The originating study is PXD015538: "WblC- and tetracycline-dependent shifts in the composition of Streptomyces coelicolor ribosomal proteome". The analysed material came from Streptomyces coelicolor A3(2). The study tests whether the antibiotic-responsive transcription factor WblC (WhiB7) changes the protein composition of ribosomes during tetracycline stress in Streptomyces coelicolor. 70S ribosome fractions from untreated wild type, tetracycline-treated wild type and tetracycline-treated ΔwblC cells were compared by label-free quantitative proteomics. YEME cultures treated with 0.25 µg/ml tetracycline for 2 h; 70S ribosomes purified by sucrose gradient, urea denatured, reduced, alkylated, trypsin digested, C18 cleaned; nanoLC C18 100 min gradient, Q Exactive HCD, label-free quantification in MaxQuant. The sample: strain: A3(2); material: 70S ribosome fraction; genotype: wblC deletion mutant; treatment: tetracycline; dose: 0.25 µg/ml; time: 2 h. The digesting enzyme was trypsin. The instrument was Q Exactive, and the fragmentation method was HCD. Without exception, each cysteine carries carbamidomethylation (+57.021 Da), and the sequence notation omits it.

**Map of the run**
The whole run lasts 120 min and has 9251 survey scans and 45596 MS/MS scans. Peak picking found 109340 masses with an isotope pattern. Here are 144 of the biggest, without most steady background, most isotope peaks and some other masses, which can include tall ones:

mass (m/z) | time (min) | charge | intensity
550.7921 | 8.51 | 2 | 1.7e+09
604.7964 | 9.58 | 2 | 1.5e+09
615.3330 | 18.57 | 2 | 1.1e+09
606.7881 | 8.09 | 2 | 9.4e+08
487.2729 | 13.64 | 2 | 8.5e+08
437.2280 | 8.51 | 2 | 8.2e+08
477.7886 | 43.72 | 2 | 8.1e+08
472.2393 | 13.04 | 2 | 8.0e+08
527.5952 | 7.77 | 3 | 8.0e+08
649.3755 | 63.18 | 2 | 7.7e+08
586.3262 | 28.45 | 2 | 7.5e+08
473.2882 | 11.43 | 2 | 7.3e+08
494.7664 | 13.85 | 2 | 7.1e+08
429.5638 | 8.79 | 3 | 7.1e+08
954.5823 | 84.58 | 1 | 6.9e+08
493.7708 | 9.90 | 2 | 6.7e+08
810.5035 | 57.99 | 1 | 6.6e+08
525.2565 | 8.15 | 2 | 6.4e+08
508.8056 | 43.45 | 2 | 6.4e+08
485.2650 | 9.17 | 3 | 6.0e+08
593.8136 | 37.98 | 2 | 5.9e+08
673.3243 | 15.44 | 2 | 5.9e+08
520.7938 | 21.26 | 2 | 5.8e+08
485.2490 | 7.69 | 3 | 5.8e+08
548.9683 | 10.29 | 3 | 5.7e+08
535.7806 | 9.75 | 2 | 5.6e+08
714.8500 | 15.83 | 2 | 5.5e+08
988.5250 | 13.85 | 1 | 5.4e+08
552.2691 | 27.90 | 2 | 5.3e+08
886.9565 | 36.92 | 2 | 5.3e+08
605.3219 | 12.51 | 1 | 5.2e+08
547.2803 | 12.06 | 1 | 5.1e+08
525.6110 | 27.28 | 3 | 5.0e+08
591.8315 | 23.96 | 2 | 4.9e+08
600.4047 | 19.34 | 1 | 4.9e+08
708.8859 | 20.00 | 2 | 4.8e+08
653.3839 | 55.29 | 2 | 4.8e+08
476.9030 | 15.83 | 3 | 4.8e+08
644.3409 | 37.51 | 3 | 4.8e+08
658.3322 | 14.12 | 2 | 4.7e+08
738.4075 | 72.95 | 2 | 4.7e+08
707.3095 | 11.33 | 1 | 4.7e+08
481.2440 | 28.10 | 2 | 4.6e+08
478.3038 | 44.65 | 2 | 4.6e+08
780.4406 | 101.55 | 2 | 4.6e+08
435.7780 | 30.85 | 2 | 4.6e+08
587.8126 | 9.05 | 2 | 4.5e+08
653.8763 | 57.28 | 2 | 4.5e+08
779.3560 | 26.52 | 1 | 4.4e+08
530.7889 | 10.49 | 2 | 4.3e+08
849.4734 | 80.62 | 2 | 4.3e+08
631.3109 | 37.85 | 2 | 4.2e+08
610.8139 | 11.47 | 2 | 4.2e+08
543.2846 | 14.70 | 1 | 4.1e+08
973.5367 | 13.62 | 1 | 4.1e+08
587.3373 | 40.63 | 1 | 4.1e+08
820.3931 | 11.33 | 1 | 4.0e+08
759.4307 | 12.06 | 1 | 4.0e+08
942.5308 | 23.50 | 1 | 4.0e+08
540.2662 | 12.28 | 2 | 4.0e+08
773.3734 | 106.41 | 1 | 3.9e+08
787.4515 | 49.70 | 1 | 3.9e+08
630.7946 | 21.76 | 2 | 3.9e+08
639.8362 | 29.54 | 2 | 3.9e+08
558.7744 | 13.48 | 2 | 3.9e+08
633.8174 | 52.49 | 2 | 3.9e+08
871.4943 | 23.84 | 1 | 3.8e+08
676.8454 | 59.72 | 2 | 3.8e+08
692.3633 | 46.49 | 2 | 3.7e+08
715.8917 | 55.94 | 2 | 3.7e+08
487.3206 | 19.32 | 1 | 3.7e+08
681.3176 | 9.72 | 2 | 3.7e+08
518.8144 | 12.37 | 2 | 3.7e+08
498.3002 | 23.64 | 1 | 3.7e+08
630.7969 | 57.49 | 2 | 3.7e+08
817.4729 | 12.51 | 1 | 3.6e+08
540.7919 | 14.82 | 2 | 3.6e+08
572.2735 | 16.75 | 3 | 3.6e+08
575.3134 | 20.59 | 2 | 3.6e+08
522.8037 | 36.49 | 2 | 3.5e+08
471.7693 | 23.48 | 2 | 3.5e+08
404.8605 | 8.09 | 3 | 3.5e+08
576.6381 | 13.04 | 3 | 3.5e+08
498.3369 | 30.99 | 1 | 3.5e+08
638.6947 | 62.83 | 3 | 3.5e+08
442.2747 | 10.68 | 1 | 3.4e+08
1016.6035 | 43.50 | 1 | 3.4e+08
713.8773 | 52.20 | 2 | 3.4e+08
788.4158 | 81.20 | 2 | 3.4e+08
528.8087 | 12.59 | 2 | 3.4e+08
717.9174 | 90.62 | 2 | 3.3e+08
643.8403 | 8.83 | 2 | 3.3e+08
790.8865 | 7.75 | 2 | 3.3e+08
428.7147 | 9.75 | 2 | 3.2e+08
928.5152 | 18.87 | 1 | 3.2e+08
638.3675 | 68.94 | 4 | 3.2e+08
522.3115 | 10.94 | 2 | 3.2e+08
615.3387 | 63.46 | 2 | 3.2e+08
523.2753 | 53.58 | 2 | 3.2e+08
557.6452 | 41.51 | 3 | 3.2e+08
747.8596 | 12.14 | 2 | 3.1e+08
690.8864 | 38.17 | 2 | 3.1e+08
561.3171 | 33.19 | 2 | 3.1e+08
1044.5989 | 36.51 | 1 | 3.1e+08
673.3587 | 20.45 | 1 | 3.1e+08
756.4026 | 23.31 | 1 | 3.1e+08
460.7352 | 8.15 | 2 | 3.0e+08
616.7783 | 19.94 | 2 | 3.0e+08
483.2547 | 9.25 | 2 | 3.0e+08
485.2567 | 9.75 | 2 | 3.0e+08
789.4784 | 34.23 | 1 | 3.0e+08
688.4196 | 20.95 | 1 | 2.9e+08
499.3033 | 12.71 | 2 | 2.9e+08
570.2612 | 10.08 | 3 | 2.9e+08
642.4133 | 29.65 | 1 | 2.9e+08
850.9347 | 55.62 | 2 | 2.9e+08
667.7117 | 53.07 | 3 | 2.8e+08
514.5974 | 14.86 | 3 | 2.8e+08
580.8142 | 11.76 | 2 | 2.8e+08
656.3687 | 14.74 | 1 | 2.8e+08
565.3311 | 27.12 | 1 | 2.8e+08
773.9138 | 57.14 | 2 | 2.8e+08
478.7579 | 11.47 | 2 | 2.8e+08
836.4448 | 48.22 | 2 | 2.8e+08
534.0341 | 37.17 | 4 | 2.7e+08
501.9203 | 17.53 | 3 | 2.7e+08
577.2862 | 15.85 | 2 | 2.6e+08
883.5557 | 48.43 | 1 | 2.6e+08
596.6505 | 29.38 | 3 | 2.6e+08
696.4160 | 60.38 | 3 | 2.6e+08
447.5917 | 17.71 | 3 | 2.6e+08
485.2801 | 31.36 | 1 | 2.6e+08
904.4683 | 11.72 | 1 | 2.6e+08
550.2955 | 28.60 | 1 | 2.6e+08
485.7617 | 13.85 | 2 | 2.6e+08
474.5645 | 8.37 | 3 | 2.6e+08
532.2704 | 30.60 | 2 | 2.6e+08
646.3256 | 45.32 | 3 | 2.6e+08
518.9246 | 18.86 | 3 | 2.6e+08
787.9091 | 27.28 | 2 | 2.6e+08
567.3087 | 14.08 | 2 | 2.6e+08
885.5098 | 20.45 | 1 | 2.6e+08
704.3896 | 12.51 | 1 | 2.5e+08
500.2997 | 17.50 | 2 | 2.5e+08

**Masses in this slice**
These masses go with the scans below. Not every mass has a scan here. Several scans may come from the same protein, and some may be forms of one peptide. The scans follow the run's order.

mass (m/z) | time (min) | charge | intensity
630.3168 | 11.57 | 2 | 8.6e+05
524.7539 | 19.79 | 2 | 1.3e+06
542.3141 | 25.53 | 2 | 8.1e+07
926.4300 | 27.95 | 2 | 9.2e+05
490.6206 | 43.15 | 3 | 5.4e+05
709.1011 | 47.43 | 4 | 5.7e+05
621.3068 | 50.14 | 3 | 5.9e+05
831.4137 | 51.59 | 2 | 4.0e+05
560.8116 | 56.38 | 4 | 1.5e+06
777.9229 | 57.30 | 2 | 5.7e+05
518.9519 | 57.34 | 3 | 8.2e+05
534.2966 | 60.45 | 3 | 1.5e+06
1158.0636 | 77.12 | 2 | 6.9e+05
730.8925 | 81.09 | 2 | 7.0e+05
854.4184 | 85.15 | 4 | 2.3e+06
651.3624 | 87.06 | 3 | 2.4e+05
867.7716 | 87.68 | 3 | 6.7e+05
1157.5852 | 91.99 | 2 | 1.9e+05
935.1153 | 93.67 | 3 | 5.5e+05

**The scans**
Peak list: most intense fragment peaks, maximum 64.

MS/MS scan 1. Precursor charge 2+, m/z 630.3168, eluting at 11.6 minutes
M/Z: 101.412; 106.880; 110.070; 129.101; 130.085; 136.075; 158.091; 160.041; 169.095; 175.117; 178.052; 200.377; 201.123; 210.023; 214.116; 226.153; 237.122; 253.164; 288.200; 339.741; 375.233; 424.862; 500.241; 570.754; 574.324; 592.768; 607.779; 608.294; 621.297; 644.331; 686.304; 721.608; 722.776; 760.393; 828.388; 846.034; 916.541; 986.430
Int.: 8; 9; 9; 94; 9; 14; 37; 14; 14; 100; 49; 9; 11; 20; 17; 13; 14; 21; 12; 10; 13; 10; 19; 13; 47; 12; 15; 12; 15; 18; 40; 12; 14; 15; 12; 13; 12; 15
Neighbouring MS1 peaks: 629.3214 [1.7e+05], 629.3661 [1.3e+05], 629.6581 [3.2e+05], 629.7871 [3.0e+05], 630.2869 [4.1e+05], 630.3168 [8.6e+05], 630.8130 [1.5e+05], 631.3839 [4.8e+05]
Peaks accounted for:
y1-NH3+ 158.091
y1+ 175.117
AAA internal 214.116
b2-NH3+ 253.164
b4+ 500.241
y6+ 574.324
b6+ 686.304
y8+ 760.393
b8+ 828.388
b10+ 986.430
Putative peptide: LRDDADAAASVR
Match confidence: fairly high

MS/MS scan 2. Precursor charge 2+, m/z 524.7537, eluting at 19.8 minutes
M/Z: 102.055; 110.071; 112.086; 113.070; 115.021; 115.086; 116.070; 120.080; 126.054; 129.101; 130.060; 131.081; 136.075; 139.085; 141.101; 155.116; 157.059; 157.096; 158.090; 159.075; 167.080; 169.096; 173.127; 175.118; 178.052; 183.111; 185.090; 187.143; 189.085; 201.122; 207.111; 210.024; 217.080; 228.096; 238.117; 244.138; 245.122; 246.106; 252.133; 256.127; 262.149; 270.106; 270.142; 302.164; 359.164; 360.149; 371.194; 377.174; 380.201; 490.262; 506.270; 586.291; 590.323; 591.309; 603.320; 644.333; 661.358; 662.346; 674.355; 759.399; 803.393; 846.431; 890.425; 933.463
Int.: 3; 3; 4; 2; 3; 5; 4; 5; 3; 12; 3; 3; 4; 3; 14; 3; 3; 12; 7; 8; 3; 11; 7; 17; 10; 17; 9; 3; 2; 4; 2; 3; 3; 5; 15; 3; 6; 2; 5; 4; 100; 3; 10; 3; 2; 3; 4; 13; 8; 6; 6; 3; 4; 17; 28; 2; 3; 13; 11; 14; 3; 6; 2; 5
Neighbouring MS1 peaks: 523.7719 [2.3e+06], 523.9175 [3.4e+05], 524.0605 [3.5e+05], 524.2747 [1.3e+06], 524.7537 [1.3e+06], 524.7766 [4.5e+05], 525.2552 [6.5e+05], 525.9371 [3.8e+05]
Peaks accounted for:
imm. E 102.055
imm. R-NH3 112.086
imm. F 120.080
a2+ 131.081
y1-NH3+ 158.090
b2+ 159.075
y1+ 175.118
b3-H2O+ 228.096
b3+ 246.106
y5++ 302.164
y4+ 506.270
y5-NH3+ 586.291
y5+ 603.320
y6+ 674.355
y7+ 803.393
y8+ 890.425
Putative peptide: TGSEAPPSFR
Match confidence: high

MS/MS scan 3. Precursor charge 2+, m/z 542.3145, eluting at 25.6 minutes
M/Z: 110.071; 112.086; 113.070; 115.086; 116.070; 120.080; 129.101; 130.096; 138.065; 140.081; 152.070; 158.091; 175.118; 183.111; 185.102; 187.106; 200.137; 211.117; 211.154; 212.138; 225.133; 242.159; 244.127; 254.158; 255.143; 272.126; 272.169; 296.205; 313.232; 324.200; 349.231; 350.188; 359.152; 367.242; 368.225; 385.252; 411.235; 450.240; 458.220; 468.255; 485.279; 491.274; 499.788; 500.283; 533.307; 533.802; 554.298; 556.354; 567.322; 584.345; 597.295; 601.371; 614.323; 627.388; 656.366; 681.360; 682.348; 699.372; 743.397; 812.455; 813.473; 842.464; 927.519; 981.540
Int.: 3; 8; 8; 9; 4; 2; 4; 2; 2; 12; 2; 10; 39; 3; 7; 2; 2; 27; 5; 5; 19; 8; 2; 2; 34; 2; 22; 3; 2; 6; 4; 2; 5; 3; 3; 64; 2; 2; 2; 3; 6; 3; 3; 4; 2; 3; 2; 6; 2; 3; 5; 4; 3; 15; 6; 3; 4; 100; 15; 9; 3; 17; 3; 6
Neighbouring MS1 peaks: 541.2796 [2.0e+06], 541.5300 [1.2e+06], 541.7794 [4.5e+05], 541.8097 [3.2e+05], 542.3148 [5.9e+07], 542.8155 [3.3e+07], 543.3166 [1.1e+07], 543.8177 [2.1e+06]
Peaks accounted for: none
Putative peptide: no peptide assigned

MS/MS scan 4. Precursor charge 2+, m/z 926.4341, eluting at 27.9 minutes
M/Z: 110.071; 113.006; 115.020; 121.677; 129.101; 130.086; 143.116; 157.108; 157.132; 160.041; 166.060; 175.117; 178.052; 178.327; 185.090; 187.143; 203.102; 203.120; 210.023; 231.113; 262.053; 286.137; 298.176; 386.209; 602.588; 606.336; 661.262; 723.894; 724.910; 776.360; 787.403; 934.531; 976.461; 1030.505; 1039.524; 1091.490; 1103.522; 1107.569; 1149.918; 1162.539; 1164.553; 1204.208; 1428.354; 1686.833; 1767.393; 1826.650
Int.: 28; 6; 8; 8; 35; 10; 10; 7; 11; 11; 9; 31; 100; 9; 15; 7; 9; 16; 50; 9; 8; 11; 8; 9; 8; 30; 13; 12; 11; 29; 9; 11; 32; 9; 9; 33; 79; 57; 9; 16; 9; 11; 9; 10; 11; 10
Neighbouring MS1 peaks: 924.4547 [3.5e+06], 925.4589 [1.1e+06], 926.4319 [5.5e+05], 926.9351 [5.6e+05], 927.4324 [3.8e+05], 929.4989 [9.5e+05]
Peaks accounted for:
y1-H2O+ 157.108
y1+ 175.117
b2-H2O+ 185.090
b2+ 203.102
LGD internal 286.137
b3-H2O+ 298.176
y7+ 776.360
y9+ 976.461
y10+ 1091.490
y11+ 1162.539
Putative peptide: TTLGDTTADSLTANNNSR
Match confidence: fairly high

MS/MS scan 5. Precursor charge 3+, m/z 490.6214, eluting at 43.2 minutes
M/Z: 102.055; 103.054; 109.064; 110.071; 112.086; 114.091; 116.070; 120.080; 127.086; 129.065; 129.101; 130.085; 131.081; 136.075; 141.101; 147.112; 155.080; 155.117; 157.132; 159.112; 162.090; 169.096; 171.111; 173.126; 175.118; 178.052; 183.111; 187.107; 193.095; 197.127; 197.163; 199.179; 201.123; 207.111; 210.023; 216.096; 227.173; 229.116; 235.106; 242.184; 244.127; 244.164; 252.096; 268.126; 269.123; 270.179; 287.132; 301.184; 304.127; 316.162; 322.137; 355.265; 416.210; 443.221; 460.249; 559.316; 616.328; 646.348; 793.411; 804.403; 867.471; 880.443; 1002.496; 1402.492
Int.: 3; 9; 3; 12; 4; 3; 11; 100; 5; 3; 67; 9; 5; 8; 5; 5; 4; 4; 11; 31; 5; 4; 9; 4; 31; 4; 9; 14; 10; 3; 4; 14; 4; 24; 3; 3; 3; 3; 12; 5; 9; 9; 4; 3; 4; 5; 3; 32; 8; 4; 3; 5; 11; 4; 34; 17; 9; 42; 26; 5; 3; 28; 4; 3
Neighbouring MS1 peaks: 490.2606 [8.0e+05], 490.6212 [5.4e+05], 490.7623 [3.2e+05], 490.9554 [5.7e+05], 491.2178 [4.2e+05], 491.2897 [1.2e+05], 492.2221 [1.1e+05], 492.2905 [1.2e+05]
Peaks accounted for:
y1-H2O+ 129.101
y1-NH3+ 130.085
y1+ 147.112
a2+ 199.179
b2+ 227.173
y2+ 244.164
y3+ 301.184
b3+ 355.265
y4+ 416.210
y6+ 616.328
y8+ 804.403
y10+ 1002.496
Putative peptide: ILKLPTSTTVDGPK
Match confidence: fairly high

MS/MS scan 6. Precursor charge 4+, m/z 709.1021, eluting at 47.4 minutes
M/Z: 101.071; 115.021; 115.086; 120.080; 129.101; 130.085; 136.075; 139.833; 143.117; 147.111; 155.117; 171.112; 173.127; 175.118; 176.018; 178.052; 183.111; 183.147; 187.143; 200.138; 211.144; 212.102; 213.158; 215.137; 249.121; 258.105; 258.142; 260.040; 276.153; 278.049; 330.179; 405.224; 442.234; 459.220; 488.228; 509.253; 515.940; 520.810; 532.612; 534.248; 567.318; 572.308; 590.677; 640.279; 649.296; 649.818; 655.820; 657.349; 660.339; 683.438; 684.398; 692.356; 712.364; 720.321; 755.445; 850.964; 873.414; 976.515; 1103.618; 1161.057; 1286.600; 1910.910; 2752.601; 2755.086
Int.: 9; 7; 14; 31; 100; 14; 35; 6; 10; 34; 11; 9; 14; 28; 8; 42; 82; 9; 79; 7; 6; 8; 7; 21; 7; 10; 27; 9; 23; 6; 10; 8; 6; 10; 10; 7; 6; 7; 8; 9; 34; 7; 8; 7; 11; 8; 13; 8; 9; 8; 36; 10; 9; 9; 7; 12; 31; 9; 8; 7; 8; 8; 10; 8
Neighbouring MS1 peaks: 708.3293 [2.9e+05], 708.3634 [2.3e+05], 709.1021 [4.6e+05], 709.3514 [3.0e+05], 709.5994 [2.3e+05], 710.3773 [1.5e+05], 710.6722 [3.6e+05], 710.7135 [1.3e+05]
Peaks accounted for: none
Putative peptide: no reliable match

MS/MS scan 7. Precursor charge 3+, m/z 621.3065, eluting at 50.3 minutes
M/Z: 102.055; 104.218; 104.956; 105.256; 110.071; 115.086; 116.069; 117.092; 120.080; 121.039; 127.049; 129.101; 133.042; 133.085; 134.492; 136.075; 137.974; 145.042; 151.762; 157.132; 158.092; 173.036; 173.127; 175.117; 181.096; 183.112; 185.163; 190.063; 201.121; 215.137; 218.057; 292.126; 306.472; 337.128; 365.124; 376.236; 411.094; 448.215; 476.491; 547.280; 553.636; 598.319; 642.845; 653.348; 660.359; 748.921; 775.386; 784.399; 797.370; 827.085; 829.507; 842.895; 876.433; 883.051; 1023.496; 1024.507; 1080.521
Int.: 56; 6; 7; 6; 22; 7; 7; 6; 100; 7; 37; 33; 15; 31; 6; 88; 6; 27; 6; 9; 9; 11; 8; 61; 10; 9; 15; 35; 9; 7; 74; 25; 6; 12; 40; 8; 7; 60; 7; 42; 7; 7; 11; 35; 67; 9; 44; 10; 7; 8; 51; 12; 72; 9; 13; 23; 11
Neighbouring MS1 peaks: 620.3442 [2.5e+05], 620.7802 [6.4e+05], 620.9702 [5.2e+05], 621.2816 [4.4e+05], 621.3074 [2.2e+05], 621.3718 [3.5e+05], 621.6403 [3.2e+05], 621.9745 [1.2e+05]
Peaks accounted for: none
Putative peptide: unassigned

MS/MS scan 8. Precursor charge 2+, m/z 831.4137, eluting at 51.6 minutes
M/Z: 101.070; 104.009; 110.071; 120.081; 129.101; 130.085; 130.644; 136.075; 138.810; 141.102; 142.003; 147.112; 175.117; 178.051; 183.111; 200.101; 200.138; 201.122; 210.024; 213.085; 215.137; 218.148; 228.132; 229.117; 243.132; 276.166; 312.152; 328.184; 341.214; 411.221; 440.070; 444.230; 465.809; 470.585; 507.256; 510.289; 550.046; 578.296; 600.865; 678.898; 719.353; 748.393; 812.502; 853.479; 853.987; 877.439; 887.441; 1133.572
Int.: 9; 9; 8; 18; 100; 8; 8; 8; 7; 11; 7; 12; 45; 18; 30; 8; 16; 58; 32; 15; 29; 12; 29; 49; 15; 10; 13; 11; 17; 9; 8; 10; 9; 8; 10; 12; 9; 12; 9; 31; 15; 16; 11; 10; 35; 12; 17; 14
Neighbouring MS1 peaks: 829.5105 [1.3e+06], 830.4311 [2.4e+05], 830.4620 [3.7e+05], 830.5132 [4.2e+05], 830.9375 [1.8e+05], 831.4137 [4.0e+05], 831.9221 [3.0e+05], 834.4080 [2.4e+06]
Peaks accounted for:
imm. Q 101.070
y1-H2O+ 129.101
y1-NH3+ 130.085
y1+ 147.112
y2-H2O+ 200.138
a2+ 201.122
y2+ 218.148
b2+ 229.117
b3+ 328.184
y5+ 507.256
y6+ 578.296
y8+ 748.393
y9+ 877.439
Putative peptide: EVVETVQEGLATGMAK
Match confidence: fairly high

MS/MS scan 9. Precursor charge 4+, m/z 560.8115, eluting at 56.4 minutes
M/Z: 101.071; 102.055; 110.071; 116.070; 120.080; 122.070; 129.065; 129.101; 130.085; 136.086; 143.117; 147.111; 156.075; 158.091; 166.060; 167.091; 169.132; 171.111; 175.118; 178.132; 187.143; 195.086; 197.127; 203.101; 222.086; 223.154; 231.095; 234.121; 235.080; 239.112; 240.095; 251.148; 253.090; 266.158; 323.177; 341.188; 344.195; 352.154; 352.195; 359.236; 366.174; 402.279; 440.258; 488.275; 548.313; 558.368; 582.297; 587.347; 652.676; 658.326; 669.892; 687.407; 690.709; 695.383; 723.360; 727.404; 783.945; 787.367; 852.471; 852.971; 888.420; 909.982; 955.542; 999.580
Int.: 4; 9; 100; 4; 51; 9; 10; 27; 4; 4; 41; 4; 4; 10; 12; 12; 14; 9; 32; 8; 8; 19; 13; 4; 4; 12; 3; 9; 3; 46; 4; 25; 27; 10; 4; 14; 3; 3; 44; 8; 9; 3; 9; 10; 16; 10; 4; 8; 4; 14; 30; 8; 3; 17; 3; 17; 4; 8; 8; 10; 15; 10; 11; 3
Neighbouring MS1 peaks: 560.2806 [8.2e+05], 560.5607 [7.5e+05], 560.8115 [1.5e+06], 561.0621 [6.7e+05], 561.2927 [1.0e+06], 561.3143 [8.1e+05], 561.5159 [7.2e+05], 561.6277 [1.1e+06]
Peaks accounted for:
imm. E 102.055
imm. H 110.071
a2+ 143.117
y1-NH3+ 158.091
b2+ 171.111
y1+ 175.118
y3+ 359.236
LHD internal 366.174
y4+ 488.275
y5+ 587.347
y18+++ 652.676
y13++ 669.892
y14++ 727.404
y15++ 783.945
y16++ 852.471
y16++ isotope 852.971
y17++ 909.982
y9+ 955.542
Putative peptide: AVLHDHLDGGLRPATVVELAR as its M+1 isotope
Match confidence: high

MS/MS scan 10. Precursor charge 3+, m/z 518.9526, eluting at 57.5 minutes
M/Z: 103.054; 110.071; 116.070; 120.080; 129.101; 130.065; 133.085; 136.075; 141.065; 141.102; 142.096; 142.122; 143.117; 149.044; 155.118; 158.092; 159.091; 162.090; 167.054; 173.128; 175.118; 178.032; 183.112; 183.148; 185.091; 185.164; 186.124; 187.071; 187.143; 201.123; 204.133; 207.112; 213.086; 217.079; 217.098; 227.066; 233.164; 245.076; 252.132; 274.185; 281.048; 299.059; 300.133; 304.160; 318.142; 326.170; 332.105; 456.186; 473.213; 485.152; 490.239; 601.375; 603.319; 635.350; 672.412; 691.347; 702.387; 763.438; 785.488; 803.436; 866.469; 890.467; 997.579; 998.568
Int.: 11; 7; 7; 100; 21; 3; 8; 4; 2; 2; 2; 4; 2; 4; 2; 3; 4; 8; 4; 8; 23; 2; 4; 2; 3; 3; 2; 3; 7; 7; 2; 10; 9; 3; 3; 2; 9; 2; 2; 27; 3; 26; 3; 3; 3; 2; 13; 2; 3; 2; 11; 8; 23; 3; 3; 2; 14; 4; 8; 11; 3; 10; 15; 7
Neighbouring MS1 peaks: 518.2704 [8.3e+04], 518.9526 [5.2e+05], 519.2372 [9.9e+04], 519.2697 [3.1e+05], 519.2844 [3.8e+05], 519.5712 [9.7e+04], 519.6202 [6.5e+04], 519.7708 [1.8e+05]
Peaks accounted for:
y1-NH3+ 158.092
y1+ 175.118
a2+ 187.143
y6+ 601.375
y7+ 672.412
y8+ 785.488
y10+ 997.579
Putative peptide: ITDDIPDLAAGKLGR
Match confidence: fairly high

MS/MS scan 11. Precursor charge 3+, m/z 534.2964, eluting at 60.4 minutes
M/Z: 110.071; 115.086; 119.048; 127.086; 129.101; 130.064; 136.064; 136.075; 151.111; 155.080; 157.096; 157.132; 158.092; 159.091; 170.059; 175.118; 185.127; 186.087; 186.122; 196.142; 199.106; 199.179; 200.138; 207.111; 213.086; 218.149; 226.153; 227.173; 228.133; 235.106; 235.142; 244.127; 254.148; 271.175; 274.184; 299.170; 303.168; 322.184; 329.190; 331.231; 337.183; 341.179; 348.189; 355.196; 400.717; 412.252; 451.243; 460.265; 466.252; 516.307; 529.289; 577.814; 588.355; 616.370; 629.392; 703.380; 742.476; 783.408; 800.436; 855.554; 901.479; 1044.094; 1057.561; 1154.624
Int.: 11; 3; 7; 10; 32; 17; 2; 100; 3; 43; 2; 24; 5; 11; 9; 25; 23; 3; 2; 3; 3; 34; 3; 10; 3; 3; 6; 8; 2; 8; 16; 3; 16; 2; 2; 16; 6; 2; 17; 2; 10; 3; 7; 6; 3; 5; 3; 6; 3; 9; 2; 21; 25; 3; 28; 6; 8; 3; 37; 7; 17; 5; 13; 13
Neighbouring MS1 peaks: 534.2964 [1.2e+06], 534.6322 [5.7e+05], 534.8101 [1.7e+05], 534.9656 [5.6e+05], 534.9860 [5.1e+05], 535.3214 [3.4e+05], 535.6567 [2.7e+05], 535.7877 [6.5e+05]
Peaks accounted for:
PG-CO internal 127.086
GV-CO internal 129.101
imm. Y 136.075
PG internal 155.080
GV internal 157.096
a2+ 157.132
y1-NH3+ 158.092
imm. W 159.091
y1+ 175.118
b2+ 185.127
TP internal 199.106
AY-CO internal 207.111
PD internal 213.086
AY internal 235.106
DK internal 244.127
VPG internal 254.148
y2+ 274.184
PDK internal 341.179
b3+ 348.189
PGVT internal 355.196
y6++ 400.717
y7++ 451.243
y3+ 460.265
y9++ 529.289
y10++ 577.814
y4+ 588.355
y5+ 703.380
y6-NH3+ 783.408
y6+ 800.436
y7+ 901.479
y9+ 1057.561
y10+ 1154.624
Putative peptide: LAYVPGVTPDKWVR
Match confidence: high

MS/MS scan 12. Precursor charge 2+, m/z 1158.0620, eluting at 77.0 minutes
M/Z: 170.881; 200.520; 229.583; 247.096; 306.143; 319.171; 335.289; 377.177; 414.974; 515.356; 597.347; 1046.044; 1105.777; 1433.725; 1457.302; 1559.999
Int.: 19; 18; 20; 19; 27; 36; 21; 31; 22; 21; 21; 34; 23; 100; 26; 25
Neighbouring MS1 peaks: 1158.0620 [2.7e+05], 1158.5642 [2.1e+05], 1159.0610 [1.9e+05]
Peaks accounted for:
b3+ 306.143
y3+ 319.171
b4+ 377.177
y14+ 1433.725
Putative peptide: AAYAAAFSEPQILYSGAIGDGSR
Match confidence: low

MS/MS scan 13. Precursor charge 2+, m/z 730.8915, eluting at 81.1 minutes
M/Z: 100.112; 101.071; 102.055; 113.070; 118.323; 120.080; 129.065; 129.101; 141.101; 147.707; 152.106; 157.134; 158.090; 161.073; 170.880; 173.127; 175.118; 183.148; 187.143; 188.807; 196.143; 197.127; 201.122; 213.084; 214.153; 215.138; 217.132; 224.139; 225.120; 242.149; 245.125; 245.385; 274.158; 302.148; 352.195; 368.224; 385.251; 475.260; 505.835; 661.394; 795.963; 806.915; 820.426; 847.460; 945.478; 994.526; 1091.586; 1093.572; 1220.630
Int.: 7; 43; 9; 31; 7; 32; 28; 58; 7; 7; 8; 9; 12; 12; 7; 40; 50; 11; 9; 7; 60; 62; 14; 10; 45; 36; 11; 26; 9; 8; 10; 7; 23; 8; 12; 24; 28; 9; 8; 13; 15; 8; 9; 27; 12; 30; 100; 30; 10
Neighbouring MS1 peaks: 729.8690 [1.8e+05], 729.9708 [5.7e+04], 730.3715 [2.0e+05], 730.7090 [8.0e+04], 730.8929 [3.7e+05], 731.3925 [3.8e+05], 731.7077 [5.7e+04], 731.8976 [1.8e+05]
Peaks accounted for:
a1+ 101.071
imm. E 102.055
imm. F 120.080
y1-NH3+ 158.090
y1+ 175.118
a2+ 214.153
PF-CO internal 217.132
b2-H2O+ 224.139
b2-NH3+ 225.120
b2+ 242.149
PF internal 245.125
PFG internal 302.148
b3-H2O+ 352.195
y3-NH3+ 368.224
y3+ 385.251
y5+ 661.394
y7+ 847.460
y8+ 994.526
y9+ 1091.586
Putative peptide: QIQPFGEYLPLR
Match confidence: high

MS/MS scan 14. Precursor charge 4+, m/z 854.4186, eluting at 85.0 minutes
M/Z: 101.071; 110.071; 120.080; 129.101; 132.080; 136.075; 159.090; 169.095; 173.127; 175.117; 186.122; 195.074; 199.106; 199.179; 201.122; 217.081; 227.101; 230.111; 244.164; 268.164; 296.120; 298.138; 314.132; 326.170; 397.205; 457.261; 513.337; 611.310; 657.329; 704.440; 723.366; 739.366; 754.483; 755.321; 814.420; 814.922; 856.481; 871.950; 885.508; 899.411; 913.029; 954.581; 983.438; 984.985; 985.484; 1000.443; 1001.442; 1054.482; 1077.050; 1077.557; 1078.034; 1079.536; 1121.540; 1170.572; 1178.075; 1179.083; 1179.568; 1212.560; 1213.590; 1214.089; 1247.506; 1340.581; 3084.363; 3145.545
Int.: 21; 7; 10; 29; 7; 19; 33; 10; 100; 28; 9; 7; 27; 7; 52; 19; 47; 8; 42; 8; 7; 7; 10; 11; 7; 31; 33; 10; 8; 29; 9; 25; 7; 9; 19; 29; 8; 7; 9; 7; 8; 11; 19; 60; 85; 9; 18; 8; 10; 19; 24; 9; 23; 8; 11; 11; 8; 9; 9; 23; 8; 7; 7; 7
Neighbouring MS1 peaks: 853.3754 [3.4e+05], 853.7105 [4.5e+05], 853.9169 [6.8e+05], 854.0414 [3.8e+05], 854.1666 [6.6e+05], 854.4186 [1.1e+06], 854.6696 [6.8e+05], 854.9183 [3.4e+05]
Peaks accounted for:
imm. H 110.071
imm. F 120.080
imm. W 159.090
a2+ 173.127
y1+ 175.117
b2+ 201.122
PES-H2O internal 296.120
APE internal 298.138
PES internal 314.132
y6+ 704.440
y14++ 814.420
y14++ isotope 814.922
y15++ 871.950
y17++ 984.985
y17++ isotope 985.484
y18++ 1078.034
y19++ 1121.540
y20++ 1178.075
y21++ 1213.590
y21++ isotope 1214.089
Putative peptide: TVTDAPESSVALSWPEDAHTDRVEDFIGIVR as its M+2 isotope
Match confidence: fairly high

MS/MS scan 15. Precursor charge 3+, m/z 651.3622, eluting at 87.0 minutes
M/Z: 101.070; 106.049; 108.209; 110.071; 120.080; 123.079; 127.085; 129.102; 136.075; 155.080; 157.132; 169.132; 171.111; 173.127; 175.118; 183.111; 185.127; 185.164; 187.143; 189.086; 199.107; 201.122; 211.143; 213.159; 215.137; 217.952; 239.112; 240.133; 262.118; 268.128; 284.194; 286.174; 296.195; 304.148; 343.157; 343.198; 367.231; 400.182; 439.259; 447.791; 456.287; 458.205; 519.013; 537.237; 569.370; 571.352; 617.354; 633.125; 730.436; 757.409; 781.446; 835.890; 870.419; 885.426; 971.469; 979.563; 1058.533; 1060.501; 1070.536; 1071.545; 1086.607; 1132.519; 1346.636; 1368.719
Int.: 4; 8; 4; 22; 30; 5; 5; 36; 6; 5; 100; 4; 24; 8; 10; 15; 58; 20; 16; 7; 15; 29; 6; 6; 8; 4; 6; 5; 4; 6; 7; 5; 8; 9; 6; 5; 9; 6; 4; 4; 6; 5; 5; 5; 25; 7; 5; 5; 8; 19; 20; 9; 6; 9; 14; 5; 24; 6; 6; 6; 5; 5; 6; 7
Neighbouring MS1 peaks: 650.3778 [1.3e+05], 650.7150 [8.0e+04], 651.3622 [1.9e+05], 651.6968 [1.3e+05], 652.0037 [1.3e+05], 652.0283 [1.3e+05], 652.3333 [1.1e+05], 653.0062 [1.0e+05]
Peaks accounted for:
y1+ 175.118
b5++ 286.174
y4-NH3+ 439.259
y4+ 456.287
y5+ 569.370
b5+ 571.352
b7+ 757.409
y7+ 781.446
b10+ 1058.533
Putative peptide: RTLSLADVSDIPDLPLAR
Match confidence: fairly high

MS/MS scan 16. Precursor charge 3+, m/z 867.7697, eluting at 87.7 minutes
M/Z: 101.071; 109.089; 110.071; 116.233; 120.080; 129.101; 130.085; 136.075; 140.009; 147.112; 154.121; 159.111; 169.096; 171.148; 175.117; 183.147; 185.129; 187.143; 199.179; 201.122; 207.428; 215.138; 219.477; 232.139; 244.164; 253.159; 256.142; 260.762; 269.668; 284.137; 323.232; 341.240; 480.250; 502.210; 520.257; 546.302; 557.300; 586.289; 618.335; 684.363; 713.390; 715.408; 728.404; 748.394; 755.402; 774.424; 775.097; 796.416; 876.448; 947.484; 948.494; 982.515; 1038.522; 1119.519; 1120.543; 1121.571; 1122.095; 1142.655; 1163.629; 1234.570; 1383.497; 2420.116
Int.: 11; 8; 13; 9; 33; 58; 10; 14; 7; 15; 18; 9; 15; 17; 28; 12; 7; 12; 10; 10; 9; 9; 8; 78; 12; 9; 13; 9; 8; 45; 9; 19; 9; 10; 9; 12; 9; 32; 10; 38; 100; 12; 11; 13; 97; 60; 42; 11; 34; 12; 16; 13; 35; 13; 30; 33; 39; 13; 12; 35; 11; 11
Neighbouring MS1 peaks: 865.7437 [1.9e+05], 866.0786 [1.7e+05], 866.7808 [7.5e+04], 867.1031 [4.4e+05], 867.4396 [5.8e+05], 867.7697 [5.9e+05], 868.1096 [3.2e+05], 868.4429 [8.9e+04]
Peaks accounted for:
imm. Y 136.075
y1+ 175.117
y2+ 232.139
b6+ 684.363
y7+ 713.390
b7+ 755.402
y8+ 876.448
y9+ 947.484
y9+ isotope 948.494
b9+ 1038.522
y11+ 1119.519
y12+ 1234.570
Putative peptide: ERVEAVAPWLTIDGDAYPAVVDGR as its M+2 isotope
Match confidence: fairly high

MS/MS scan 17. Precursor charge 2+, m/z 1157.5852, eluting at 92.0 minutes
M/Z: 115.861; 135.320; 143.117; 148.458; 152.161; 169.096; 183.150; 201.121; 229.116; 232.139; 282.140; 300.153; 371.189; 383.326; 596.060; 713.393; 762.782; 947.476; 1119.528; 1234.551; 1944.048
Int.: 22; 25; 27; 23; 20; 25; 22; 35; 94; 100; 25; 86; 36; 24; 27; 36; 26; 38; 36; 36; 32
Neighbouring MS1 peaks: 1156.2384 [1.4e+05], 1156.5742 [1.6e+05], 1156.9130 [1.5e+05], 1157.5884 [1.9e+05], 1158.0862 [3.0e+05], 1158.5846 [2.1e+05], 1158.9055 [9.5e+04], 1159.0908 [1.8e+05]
Peaks accounted for:
AP internal 169.096
a2+ 201.121
b2+ 229.116
y2+ 232.139
b3-H2O+ 282.140
b3+ 300.153
EAVA internal 371.189
y7+ 713.393
y9+ 947.476
y11+ 1119.528
y12+ 1234.551
Putative peptide: VEAVAPWLTIDGDAYPAVVDGR
Match confidence: fairly high

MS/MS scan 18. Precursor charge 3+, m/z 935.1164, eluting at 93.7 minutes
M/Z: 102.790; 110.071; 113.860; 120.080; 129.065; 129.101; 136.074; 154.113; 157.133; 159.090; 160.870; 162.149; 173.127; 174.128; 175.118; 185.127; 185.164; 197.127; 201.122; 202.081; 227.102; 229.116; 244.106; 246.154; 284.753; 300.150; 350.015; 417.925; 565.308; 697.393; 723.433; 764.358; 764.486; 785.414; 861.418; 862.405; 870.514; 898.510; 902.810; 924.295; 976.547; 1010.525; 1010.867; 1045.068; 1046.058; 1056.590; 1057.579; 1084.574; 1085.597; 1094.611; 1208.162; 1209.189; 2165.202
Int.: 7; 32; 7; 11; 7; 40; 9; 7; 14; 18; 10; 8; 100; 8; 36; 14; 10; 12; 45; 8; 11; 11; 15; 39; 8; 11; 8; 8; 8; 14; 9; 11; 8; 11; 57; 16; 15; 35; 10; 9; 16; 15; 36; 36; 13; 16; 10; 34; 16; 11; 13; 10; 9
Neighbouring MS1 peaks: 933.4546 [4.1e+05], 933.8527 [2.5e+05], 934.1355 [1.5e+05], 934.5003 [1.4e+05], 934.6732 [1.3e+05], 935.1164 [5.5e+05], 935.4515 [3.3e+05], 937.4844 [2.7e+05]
Peaks accounted for:
imm. F 120.080
imm. W 159.090
y1+ 175.118
y2+ 246.154
y6-H2O++ 300.150
y7+ 764.358
b7+ 785.414
y8+ 861.418
a8+ 870.514
b8+ 898.510
a9+ 1056.590
b9+ 1084.574
Putative peptide: VARPDFVLWPENSSDIDPFANADAR as its M+1 isotope
Match confidence: fairly high

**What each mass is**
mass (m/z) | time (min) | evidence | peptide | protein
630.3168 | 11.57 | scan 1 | LRDDADAAASVR | SCO5204
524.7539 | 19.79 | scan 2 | TGSEAPPSFR | Regulatory protein (Q9EX04)
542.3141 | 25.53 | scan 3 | unlabelled | -
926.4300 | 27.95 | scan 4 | TTLGDTTADSLTANNNSR | SCO5204
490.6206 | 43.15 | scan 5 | ILKLPTSTTVDGPK | SCO5204
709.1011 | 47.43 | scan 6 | unlabelled | -
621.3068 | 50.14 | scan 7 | unlabelled | -
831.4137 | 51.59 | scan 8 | EVVETVQEGLATGMAK | add2
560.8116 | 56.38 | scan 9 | AVLHDHLDGGLRPATVVELAR as its M+1 isotope | add2
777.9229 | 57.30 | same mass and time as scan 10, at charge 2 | ITDDIPDLAAGKLGR | add2
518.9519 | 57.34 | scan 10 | ITDDIPDLAAGKLGR | add2
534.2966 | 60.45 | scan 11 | LAYVPGVTPDKWVR | Regulatory protein (Q9EX04)
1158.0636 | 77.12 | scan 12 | AAYAAAFSEPQILYSGAIGDGSR (uncertain) | SCO5204, if the peptide is right
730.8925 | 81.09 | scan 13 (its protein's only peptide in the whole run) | QIQPFGEYLPLR | lnt (rests on one peptide)
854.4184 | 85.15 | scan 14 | TVTDAPESSVALSWPEDAHTDRVEDFIGIVR as its M+2 isotope | Regulatory protein (Q9EX04)
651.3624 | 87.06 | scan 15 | RTLSLADVSDIPDLPLAR | LysR-family transcriptional regulator (Q9RL19)
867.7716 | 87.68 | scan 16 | ERVEAVAPWLTIDGDAYPAVVDGR as its M+2 isotope | SCO5204
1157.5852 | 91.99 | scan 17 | VEAVAPWLTIDGDAYPAVVDGR | SCO5204
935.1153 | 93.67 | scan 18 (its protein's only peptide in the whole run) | VARPDFVLWPENSSDIDPFANADAR as its M+1 isotope | lnt (rests on one peptide)

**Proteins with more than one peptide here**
- Scans 1, 4, 5, 16 and 17: 5 peptides of UPF0182 protein SCO5204 (SCO5204, Q9FCI4). These scans cover residues 368-379, 562-585, 605-622 and 783-796 of its 1000 residues. Scan 12 may belong here too.
- Scans 2, 11 and 14: 3 peptides of Regulatory protein (SCO1122, Q9EX04). These scans cover residues 2-25 and 163-193 of its 278 residues.
- Scans 8, 9 and 10: 3 peptides of Adenosine deaminase 2 (add2, Q9X7T2). These scans cover residues 17-37, 121-136 and 236-250 of its 359 residues.
- Scans 13 and 18: 2 peptides of Apolipoprotein N-acyltransferase (lnt, Q9EX26). These scans cover residues 285-309 and 356-367 of its 537 residues.